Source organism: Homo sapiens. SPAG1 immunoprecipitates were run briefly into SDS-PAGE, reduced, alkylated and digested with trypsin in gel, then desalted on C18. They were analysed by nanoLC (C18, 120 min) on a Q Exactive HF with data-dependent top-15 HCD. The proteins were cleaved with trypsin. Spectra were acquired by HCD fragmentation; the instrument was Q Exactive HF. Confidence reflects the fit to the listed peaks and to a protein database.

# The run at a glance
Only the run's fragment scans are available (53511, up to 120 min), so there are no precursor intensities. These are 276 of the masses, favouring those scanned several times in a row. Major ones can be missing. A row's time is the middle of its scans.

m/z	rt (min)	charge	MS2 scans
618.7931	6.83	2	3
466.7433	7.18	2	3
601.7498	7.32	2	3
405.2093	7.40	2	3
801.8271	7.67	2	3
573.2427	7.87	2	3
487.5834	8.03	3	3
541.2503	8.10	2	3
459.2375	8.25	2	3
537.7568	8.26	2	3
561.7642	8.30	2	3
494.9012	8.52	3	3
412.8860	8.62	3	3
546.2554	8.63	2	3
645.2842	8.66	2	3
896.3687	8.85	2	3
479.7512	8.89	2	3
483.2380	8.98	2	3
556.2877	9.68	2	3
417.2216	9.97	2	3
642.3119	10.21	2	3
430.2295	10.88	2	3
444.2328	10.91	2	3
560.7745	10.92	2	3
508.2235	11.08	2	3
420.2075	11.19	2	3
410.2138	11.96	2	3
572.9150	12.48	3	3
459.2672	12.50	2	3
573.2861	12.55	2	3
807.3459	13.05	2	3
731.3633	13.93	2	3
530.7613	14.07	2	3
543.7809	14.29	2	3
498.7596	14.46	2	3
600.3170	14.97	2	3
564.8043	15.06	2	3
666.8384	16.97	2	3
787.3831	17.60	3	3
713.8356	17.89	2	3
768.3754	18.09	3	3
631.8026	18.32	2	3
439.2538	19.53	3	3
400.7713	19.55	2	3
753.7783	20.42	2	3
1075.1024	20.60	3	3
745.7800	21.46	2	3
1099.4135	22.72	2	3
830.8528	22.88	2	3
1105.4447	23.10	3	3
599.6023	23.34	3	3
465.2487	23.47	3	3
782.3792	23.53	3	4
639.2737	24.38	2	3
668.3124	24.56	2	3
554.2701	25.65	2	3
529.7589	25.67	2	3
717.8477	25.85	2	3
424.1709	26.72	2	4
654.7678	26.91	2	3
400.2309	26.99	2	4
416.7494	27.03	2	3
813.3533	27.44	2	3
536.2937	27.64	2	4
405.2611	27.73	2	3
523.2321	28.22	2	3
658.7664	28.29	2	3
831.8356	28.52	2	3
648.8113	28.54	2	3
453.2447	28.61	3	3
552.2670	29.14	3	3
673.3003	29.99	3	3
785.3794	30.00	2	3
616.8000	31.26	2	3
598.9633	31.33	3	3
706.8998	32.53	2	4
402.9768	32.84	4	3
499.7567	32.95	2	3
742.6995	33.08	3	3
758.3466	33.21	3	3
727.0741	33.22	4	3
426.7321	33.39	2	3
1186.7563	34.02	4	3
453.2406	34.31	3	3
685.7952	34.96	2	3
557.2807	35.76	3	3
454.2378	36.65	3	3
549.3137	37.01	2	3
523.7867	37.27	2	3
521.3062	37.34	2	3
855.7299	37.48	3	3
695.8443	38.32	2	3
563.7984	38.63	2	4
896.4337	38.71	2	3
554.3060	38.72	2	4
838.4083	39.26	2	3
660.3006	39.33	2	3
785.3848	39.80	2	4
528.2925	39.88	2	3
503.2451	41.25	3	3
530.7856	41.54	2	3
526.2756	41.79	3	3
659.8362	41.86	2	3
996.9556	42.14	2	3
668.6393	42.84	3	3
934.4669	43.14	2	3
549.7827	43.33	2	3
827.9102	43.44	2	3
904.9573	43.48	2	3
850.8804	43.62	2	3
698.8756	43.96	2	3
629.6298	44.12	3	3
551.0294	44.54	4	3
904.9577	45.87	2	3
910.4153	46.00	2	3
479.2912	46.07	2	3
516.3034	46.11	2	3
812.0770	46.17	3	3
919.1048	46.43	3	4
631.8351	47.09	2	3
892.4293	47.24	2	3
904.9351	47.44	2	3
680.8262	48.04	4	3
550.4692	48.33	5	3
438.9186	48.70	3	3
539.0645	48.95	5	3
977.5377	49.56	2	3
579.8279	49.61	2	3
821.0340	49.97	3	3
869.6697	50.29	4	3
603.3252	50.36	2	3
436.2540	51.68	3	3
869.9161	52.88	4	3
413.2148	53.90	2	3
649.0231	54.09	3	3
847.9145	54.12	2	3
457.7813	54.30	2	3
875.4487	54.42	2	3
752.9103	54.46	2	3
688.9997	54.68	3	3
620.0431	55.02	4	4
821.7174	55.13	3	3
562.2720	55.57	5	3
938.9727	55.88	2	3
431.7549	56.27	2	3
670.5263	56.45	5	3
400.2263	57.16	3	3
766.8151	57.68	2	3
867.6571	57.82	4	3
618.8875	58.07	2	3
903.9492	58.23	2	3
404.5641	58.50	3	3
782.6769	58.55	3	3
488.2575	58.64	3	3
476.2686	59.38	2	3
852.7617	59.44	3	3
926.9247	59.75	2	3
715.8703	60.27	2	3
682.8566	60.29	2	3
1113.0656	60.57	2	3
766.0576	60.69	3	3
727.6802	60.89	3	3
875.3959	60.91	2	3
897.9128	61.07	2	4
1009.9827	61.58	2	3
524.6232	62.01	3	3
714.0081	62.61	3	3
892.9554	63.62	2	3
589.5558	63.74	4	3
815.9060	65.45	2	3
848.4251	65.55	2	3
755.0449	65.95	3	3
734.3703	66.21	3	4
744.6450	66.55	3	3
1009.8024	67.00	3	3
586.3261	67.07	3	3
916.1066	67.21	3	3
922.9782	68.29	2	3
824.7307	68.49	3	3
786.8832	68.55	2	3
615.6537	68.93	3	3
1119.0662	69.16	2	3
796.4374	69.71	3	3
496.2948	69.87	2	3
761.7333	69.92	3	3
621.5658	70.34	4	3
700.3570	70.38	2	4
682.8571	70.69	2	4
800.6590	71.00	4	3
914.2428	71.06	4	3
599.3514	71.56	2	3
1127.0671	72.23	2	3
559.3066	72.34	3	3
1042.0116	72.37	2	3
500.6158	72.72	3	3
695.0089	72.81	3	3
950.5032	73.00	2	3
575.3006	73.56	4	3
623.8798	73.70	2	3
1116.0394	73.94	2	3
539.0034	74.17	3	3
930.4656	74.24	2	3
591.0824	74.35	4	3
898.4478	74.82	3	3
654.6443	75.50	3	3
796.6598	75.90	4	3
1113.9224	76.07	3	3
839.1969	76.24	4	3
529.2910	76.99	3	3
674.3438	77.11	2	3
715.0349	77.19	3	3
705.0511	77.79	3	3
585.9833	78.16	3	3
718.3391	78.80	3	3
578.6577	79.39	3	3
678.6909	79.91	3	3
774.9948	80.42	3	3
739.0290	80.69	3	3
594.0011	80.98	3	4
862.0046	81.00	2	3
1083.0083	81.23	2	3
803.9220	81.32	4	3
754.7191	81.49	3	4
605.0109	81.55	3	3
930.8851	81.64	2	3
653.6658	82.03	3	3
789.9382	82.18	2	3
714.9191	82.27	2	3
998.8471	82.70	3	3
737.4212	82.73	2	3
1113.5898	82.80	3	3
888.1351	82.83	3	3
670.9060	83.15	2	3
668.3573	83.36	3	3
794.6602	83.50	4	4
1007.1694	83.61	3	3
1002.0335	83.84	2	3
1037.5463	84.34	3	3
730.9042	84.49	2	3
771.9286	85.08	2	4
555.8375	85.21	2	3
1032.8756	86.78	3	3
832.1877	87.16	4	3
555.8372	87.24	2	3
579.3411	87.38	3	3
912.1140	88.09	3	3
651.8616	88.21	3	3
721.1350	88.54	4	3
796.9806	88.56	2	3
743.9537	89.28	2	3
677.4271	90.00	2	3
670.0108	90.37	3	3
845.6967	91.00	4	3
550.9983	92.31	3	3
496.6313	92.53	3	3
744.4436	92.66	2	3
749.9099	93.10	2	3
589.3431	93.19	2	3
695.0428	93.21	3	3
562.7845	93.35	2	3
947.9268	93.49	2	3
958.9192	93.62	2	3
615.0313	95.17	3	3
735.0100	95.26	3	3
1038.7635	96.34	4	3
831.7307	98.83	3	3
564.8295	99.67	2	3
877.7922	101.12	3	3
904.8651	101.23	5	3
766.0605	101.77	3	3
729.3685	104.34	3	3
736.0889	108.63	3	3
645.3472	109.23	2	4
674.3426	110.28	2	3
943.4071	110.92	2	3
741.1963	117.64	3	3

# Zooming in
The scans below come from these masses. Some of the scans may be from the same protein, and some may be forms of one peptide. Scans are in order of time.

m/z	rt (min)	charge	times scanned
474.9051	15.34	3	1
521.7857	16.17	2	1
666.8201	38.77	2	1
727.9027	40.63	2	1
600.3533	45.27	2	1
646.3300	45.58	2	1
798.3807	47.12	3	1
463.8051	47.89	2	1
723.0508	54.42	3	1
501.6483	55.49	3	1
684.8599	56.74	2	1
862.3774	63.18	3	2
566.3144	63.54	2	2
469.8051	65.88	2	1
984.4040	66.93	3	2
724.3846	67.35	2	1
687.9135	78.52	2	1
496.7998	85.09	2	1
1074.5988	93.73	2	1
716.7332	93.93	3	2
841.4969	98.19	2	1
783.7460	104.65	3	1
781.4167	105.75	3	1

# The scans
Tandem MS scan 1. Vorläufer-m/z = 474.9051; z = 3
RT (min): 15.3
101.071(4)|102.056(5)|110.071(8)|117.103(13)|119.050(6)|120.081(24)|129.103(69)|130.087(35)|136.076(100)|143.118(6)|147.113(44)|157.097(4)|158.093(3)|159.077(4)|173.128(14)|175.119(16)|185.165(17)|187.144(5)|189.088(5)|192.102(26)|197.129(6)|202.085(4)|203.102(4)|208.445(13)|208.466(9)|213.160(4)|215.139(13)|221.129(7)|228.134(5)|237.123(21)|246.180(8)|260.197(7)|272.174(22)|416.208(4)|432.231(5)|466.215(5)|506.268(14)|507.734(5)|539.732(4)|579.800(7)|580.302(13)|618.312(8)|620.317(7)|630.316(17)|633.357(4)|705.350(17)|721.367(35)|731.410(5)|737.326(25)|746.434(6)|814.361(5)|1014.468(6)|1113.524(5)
Annotation: 136.08: immonium Y | 129.10: y1-H2O | 147.11: y1 | 130.09: y1-NH3 | 120.08: immonium F | 237.12: a2 | 630.32: y10^2+ | 506.27: y8^2+ | 173.13: y3^2+ | 246.18: y2 | 110.07: immonium H | 579.80: y9^2+ | 466.22: b7-H2O^2+ | 102.06: immonium E | 539.73: b8^2+
Rank 1: YTFHDREEVVK
Assignment confidence: secure
Source protein: Dynein axonemal heavy chain 6 (DNAH6, Q9C0G6)

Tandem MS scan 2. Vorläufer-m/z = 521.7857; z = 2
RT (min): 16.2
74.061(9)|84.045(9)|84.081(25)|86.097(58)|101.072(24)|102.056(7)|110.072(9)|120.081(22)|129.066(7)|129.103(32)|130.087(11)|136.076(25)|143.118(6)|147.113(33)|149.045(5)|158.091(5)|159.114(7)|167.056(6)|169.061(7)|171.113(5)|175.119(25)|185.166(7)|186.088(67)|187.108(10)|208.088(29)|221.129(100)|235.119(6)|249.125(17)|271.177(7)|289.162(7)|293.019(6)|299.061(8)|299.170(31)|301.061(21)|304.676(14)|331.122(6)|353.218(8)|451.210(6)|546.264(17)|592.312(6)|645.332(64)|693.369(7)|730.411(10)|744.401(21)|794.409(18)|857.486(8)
Annotation: 186.09: b2 | 645.33: y5 | 86.10: immonium L/I | 299.17: b3 | 175.12: y1 | 101.07: immonium Q | 744.40: y6 | 546.26: y4 | 84.05: immonium E-H2O | 857.49: y7 | 169.06: b2-NH3 | 271.18: a3 | 289.16: y2 | 102.06: immonium E | 158.09: a2
Rank 1: ANLVVQENR
Assignment confidence: secure
Source protein: Dynein axonemal heavy chain 5 (DNAH5, Q8TE73)

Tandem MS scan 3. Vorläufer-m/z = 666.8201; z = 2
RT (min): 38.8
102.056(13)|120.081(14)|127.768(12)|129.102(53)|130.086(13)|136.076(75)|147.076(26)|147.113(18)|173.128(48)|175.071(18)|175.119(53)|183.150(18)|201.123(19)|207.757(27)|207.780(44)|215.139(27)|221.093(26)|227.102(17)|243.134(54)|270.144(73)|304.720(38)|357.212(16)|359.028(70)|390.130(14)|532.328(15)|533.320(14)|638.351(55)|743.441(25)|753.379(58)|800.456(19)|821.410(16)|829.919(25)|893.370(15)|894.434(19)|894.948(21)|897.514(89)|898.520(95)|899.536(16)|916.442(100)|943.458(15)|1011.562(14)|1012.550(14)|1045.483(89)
Annotation: 916.44: y7 | 1045.48: y8 | 136.08: immonium Y | 270.14: b3-H2O | 753.38: y6 | 638.35: y5 | 129.10: y1-H2O | 147.08: a2 | 175.07: b2 | 147.11: y1 | 357.21: y3-NH3 | 102.06: immonium E | 130.09: y1-NH3
Rank 1: SSIEYDTYNLK
Assignment confidence: secure
Source protein: Dynein axonemal heavy chain 6 (DNAH6, Q9C0G6)

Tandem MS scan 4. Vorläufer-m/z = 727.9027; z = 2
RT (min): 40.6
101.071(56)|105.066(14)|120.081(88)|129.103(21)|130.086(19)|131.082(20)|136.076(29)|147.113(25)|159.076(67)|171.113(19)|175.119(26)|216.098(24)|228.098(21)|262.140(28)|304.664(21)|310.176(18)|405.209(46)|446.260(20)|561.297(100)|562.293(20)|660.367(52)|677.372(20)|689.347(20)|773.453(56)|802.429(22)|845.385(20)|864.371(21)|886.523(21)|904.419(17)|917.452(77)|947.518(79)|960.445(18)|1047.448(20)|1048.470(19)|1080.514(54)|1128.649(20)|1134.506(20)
Annotation: 561.30: y7 | 773.45: y9 | 101.07: immonium Q | 660.37: y8 | 405.21: y5 | 147.11: y1 | 886.52: y10 | 129.10: y1-H2O | 677.37: y15^2+ | 1128.65: y13 | 130.09: y1-NH3 | 171.11: a2
Rank 1: TPQGNALLVGVGGSGK
Assignment confidence: secure
Source protein: Dynein axonemal heavy chain 5 (DNAH5, Q8TE73)

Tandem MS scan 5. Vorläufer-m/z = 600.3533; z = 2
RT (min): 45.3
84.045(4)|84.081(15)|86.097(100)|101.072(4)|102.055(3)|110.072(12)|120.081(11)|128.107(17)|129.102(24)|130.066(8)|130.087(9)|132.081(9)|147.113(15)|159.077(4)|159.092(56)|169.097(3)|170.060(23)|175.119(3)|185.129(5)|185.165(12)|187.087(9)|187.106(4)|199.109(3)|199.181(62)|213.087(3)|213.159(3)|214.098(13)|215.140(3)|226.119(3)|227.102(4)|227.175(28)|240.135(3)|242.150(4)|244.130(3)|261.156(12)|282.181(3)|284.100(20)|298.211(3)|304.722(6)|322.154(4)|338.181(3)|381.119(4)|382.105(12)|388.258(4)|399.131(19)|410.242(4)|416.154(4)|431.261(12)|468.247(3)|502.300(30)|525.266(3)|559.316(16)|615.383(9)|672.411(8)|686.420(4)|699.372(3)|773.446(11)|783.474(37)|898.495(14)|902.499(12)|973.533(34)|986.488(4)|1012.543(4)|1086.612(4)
Annotation: 86.10: immonium L/I | 199.18: a2 | 973.53: y9 | 502.30: y4 | 227.18: b2 | 129.10: y1-H2O | 559.32: y5 | 147.11: y1 | 84.08: immonium K-NH3 | 902.50: y8 | 773.45: y7 | 130.09: y1-NH3 | 672.41: y6 | 185.13: internal LA | 242.15: internal LQ | 101.07: immonium Q | 1086.61: y10 | 84.05: immonium E-H2O | 388.26: y3 | 298.21: b3 | 215.14: internal TL | 102.06: immonium E
Rank 1: ILAETLGNLQK
Assignment confidence: secure
Source protein: Dynein axonemal heavy chain 6 (DNAH6, Q9C0G6)

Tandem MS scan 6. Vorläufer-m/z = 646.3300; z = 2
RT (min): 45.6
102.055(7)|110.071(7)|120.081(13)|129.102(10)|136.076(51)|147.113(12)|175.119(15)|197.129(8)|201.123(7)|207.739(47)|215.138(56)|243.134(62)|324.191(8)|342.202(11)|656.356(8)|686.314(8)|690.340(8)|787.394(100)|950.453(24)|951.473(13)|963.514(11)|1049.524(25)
Annotation: 787.39: y7 | 243.13: b2 | 215.14: a2 | 136.08: immonium Y | 1049.52: y9 | 950.45: y8 | 175.12: y1 | 342.20: b3 | 690.34: y6 | 324.19: b3-H2O | 201.12: internal SI | 102.06: a1
Rank 1: EIVYPSIDEAR
Assignment confidence: secure
Source protein: Phosphatidylinositol-3-phosphate phosphatase MTMR1 (MTMR1, Q13613)

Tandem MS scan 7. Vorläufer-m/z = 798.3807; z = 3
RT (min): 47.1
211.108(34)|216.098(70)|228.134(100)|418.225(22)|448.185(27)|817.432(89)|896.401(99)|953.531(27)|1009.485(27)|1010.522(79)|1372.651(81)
Annotation: 228.13: b2 | 896.40: y8 | 1372.65: y12 | 216.10: internal QS | 211.11: b2-NH3 | 1009.49: y9
Rank 1: VQSSGSFINTPHELPTYGDSEK
Assignment confidence: uncertain
Source protein: Dynein axonemal heavy chain 6 (DNAH6, Q9C0G6), if the peptide is right

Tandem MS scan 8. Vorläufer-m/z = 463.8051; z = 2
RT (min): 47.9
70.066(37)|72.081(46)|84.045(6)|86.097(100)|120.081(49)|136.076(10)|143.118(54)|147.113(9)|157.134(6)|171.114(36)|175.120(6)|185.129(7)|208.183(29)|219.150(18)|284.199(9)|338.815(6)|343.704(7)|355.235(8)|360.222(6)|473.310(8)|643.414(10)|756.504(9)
Annotation: 86.10: immonium L/I | 143.12: a2 | 72.08: immonium V | 171.11: b2 | 643.41: y7 | 284.20: b3 | 756.50: y8 | 147.11: y1 | 355.24: b4 | 473.31: y5 | 185.13: internal LA | 157.13: internal LA-CO | 360.22: y4
Rank 1: AVLAVLAAAK
Assignment confidence: secure
Source protein: Dynein axonemal heavy chain 5 (DNAH5, Q8TE73)

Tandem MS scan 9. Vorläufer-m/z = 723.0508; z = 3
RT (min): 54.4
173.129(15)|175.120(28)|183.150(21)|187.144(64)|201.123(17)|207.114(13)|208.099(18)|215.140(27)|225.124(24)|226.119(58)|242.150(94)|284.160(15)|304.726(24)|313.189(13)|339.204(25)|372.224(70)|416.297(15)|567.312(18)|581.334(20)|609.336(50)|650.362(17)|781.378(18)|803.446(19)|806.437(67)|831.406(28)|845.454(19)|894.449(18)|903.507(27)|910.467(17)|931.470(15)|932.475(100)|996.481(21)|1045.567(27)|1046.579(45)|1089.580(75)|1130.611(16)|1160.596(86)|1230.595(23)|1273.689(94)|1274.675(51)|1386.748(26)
Annotation: 932.48: y8 | 242.15: b2 | 1273.69: y11 | 1160.60: y10 | 806.44: y14^2+ | 226.12: internal PQ | 175.12: y1 | 1045.57: y9 | 1386.75: y12 | 339.20: internal PQI | 225.12: b2-NH3 | 845.45: y7 | 781.38: b7 | 567.31: internal PQILD | 201.12: internal IS | 416.30: y3 | 931.47: b17-H2O^2+ | 173.13: internal IS-CO | 313.19: b3
Rank 1: LQAQDPQILDISADQDKIR
Assignment confidence: secure
Source protein: Dynein axonemal heavy chain 6 (DNAH6, Q9C0G6)

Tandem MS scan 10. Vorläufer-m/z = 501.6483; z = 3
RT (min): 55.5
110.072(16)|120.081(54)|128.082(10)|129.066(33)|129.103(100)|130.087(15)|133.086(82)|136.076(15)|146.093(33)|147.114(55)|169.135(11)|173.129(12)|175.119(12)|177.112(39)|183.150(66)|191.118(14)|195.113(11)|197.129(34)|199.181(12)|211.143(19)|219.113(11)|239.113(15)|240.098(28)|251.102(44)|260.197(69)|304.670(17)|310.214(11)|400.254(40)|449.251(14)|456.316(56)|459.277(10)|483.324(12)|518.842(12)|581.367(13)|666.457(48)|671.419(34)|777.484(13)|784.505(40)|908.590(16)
Annotation: 129.10: y1-H2O | 260.20: y2 | 456.32: y4 | 147.11: y1 | 666.46: y6 | 240.10: b2-NH3 | 908.59: y8 | 239.11: b2-H2O | 130.09: y1-NH3 | 449.25: b4-H2O | 777.48: y7-H2O | 581.37: internal PIKLE | 518.84: y9^2+ | 310.21: internal LPV
Rank 1: QQPIKLEPLPVLK
Assignment confidence: secure
Source protein: Dynein axonemal heavy chain 6 (DNAH6, Q9C0G6)

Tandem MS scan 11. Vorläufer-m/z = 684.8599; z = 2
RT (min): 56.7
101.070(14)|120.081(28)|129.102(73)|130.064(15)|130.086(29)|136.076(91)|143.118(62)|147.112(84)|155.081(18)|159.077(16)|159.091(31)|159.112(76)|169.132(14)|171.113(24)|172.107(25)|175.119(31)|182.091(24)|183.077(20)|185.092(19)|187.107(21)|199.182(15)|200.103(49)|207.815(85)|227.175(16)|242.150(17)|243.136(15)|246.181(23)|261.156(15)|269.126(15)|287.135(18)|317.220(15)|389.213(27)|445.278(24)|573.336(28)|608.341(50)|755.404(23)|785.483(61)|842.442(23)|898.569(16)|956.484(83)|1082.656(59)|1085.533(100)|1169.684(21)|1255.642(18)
Annotation: 1085.53: y9 | 136.08: immonium Y | 147.11: y1 | 956.48: y8 | 129.10: y1-H2O | 143.12: a2 | 608.34: y5 | 200.10: internal QA | 130.09: y1-NH3 | 120.08: immonium F | 172.11: internal QA-CO | 171.11: b2 | 445.28: y4 | 246.18: y2 | 755.40: y6 | 842.44: y7 | 1255.64: y11 | 243.14: internal IE | 317.22: y3 | 101.07: immonium Q
Rank 1: LGIENSFYQAVK
Assignment confidence: secure
Source protein: Dynein axonemal heavy chain 6 (DNAH6, Q9C0G6)

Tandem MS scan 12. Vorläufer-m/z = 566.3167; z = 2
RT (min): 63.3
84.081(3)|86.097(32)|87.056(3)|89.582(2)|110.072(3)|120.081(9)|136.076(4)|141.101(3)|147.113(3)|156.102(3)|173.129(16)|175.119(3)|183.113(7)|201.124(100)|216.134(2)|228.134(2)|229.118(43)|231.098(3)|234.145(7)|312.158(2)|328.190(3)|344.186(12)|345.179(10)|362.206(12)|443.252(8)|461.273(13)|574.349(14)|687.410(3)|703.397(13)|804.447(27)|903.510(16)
Annotation: 201.12: a2 | 229.12: b2 | 86.10: immonium L/I | 804.45: y7 | 903.51: y8 | 574.35: y5 | 461.27: y4 | 703.40: y6 | 362.21: y3 | 345.18: y3-NH3 | 443.25: y8-H2O^2+ | 234.15: y2 | 147.11: y1 | 231.10: internal TE | 328.19: b3 | 84.08: immonium K-NH3 | 216.13: y2-H2O | 228.13: internal VQ
Rank 1: DIVTELVQSK
Assignment confidence: secure
Source protein: Dynein axonemal heavy chain 6 (DNAH6, Q9C0G6)

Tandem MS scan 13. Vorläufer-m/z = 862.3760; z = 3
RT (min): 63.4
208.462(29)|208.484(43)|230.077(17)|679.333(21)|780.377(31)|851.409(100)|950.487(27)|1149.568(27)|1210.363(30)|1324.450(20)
Annotation: 851.41: y8 | 780.38: y7 | 1210.36: b11 | 950.49: y9 | 1149.57: y11 | 679.33: y6 | 230.08: b2
Rank 1: NDDDSSEAM[Oxidation]NDILAQVATNTETSK
Assignment confidence: probable
Source protein: AP-1 complex subunit gamma-1 (AP1G1, O43747)

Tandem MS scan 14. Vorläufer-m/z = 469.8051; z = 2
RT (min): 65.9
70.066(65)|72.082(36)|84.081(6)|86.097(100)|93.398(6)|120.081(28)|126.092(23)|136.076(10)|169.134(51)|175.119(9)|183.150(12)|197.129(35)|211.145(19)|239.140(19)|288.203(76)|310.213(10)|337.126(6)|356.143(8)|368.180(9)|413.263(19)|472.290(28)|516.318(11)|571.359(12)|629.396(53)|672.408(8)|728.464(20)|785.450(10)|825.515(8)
Annotation: 86.10: immonium L/I | 288.20: y2 | 70.07: immonium P | 629.40: y5 | 169.13: internal PV-CO | 72.08: immonium V | 197.13: internal PV | 728.46: y6 | 211.15: b2 | 413.26: y7^2+ | 183.15: a2 | 516.32: y4 | 310.21: b3 | 175.12: y1 | 825.52: y7
Rank 1: LPVIIDLR
Assignment confidence: secure
Source protein: Dynein axonemal heavy chain 6 (DNAH6, Q9C0G6)

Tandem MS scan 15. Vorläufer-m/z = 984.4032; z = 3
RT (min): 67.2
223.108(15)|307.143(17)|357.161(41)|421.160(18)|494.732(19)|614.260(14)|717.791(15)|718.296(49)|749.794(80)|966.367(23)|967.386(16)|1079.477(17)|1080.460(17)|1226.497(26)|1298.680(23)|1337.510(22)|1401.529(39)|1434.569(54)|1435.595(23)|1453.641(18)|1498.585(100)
Annotation: 1498.59: y12 | 749.79: y12^2+ | 357.16: b3 | 1401.53: y11 | 1226.50: b10 | 966.37: b8 | 1435.60: b12-H2O | 421.16: internal C[Carbamidomethyl]LM[Oxidation] | 1453.64: b12 | 1079.48: b9 | 307.14: y2 | 717.79: y12-CH4SO^2+
Rank 1: C[Carbamidomethyl]PVTYGQC[Carbamidomethyl]LM[Oxidation]LNPPNFC[Carbamidomethyl]EM[Oxidation]DGQC[Carbamidomethyl]K
Assignment confidence: probable
Source protein: Antileukoproteinase (SLPI, P03973)

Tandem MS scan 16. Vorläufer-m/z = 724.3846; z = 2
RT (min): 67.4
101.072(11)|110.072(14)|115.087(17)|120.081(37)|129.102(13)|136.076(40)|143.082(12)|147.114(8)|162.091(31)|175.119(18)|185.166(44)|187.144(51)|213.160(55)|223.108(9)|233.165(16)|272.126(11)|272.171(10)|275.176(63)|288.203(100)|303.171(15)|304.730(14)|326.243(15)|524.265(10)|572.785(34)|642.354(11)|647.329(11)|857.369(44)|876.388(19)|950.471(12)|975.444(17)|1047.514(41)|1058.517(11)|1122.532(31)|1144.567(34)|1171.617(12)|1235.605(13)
Annotation: 213.16: b2 | 185.17: a2 | 120.08: immonium F | 1122.53: y9 | 876.39: y7 | 175.12: y1 | 975.44: y8 | 326.24: b3 | 1235.61: y10 | 1171.62: y10-CH4SO | 272.17: y2
Rank 1: IVIFVDDLNM[Oxidation]PR
Assignment confidence: secure
Source protein: Dynein axonemal heavy chain 6 (DNAH6, Q9C0G6)

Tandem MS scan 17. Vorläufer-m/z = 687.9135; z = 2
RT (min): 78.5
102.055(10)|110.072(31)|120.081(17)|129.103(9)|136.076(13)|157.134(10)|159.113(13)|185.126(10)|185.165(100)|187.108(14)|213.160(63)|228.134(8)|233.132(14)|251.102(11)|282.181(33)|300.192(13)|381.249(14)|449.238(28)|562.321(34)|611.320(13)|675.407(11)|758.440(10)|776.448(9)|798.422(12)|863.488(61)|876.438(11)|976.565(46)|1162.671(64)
Annotation: 185.17: a2 | 1162.67: y11 | 213.16: b2 | 863.49: y8 | 976.57: y9 | 562.32: y5 | 282.18: b3-H2O | 449.24: y4 | 381.25: b4-H2O | 187.11: internal VS | 300.19: b3 | 159.11: internal VS-CO | 675.41: y6 | 758.44: y7-H2O | 776.45: y7 | 129.10: y1-H2O | 228.13: internal IN
Rank 1: LVSVLSTIINSTK
Assignment confidence: secure
Source protein: Dynein axonemal heavy chain 5 (DNAH5, Q8TE73)

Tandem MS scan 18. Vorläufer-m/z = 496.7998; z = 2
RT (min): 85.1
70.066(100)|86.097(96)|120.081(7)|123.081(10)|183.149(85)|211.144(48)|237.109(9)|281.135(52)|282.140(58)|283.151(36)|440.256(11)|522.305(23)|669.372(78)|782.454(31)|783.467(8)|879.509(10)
Annotation: 70.07: immonium P | 86.10: immonium L/I | 183.15: a2 | 669.37: y5 | 211.14: b2 | 782.45: y6 | 522.31: y4 | 440.26: y7^2+ | 879.51: y7 | 120.08: immonium F
Rank 1: IPIFSLFR
Assignment confidence: secure
Source protein: Dynein axonemal heavy chain 6 (DNAH6, Q9C0G6)

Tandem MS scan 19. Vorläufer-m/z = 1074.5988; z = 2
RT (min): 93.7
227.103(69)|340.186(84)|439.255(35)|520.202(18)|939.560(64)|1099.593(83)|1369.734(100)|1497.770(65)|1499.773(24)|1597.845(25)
Annotation: 1369.73: y12 | 340.19: internal LPE | 1099.59: y9 | 227.10: internal PE | 1497.77: y13 | 939.56: y8 | 439.26: b4
Rank 1: VLPELVQGNVC[Carbamidomethyl]PLVNEVLR
Assignment confidence: probable
Source protein: BPI fold-containing family A member 1 (BPIFA1, Q9NP55)

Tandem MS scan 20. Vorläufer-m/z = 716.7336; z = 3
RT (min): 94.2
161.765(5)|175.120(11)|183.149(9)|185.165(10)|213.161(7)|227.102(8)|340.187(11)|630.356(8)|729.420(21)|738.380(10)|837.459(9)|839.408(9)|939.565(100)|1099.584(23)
Annotation: 939.57: y8 | 1099.58: y9 | 729.42: y6 | 175.12: y1 | 340.19: internal LPE | 185.17: a2 | 227.10: internal PE | 630.36: y5 | 213.16: b2
Rank 1: VLPELVQGNVC[Carbamidomethyl]PLVNEVLR
Assignment confidence: probable
Source protein: BPI fold-containing family A member 1 (BPIFA1, Q9NP55)

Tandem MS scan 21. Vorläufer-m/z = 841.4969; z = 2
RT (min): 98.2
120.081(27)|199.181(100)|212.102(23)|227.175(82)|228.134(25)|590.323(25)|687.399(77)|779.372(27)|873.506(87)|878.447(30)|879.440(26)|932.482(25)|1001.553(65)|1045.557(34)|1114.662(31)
Annotation: 199.18: a2 | 873.51: y8 | 227.18: b2 | 687.40: y6 | 1001.55: y9 | 1114.66: y10 | 228.13: internal LN
Rank 1: LILNNLQSVLADLQK
Assignment confidence: probable
Source protein: Dynein axonemal heavy chain 6 (DNAH6, Q9C0G6)

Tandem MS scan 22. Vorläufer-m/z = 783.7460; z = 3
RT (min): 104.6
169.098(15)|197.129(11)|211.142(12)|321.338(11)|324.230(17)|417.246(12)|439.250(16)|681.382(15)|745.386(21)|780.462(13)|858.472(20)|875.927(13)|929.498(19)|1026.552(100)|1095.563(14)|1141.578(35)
Annotation: 1026.55: y9 | 1141.58: y10 | 745.39: y6 | 858.47: y7 | 929.50: y8 | 324.23: b3 | 681.38: b6 | 169.10: internal PA | 1095.56: b10 | 780.46: b7 | 211.14: b2 | 417.25: y3
Rank 1: PLLIEDVGEELDPALDNVLER
Assignment confidence: secure
Source protein: Dynein axonemal heavy chain 5 (DNAH5, Q8TE73)

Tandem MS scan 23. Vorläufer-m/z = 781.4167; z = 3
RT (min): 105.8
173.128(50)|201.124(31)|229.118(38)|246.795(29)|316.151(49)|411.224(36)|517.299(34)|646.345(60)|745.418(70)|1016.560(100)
Annotation: 1016.56: y9 | 745.42: y6 | 646.35: y5 | 173.13: a2 | 316.15: b3 | 229.12: internal ID | 411.22: b4-H2O | 517.30: y4 | 201.12: b2
Rank 1: SIDLLDLGPSTDVSALVEEIQK
Assignment confidence: probable
Source protein: Dynein assembly factor with WD repeat domains 1 (DAW1, Q8N136)

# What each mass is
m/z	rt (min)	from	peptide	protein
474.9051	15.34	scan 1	YTFHDREEVVK	DNAH6
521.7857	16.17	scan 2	ANLVVQENR	DNAH5
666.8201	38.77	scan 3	SSIEYDTYNLK	DNAH6
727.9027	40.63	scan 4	TPQGNALLVGVGGSGK	DNAH5
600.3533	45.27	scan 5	ILAETLGNLQK	DNAH6
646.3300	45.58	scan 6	EIVYPSIDEAR	MTMR1
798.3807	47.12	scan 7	VQSSGSFINTPHELPTYGDSEK (uncertain)	DNAH6, if the peptide is right
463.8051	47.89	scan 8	AVLAVLAAAK	DNAH5
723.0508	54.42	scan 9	LQAQDPQILDISADQDKIR	DNAH6
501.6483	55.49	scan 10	QQPIKLEPLPVLK	DNAH6
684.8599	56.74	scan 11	LGIENSFYQAVK	DNAH6
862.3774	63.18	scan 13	NDDDSSEAM[Oxidation]NDILAQVATNTETSK	AP1G1
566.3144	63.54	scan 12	DIVTELVQSK	DNAH6
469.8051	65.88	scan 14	LPVIIDLR	DNAH6
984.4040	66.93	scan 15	C[Carbamidomethyl]PVTYGQC[Carbamidomethyl]LM[Oxidation]LNPPNFC[Carbamidomethyl]EM[Oxidation]DGQC[Carbamidomethyl]K	SLPI
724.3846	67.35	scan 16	IVIFVDDLNM[Oxidation]PR	DNAH6
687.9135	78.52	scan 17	LVSVLSTIINSTK	DNAH5
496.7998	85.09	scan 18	IPIFSLFR	DNAH6
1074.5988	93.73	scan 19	VLPELVQGNVC[Carbamidomethyl]PLVNEVLR	BPIFA1
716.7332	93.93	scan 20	VLPELVQGNVC[Carbamidomethyl]PLVNEVLR	BPIFA1
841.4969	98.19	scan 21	LILNNLQSVLADLQK	DNAH6
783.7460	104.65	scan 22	PLLIEDVGEELDPALDNVLER	DNAH5
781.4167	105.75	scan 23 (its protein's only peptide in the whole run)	SIDLLDLGPSTDVSALVEEIQK	DAW1 (rests on one peptide)

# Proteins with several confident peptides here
- Scans 1, 3, 5, 9, 10, 11, 12, 14, 16, 18 and 21: 11 peptides of Dynein axonemal heavy chain 6 (DNAH6, Q9C0G6). These scans cover residues 67-79, 170-180, 211-221, 270-277, 824-857, 957-964, 1390-1399, 1765-1787 and 2159-2170 of its 4158 residues. Scan 7 may belong here too.
- Scans 2, 4, 8, 17 and 22: 5 peptides of Dynein axonemal heavy chain 5 (DNAH5, Q8TE73). These scans cover residues 311-320, 1119-1131, 2947-2962, 3428-3436 and 3646-3666 of its 4624 residues.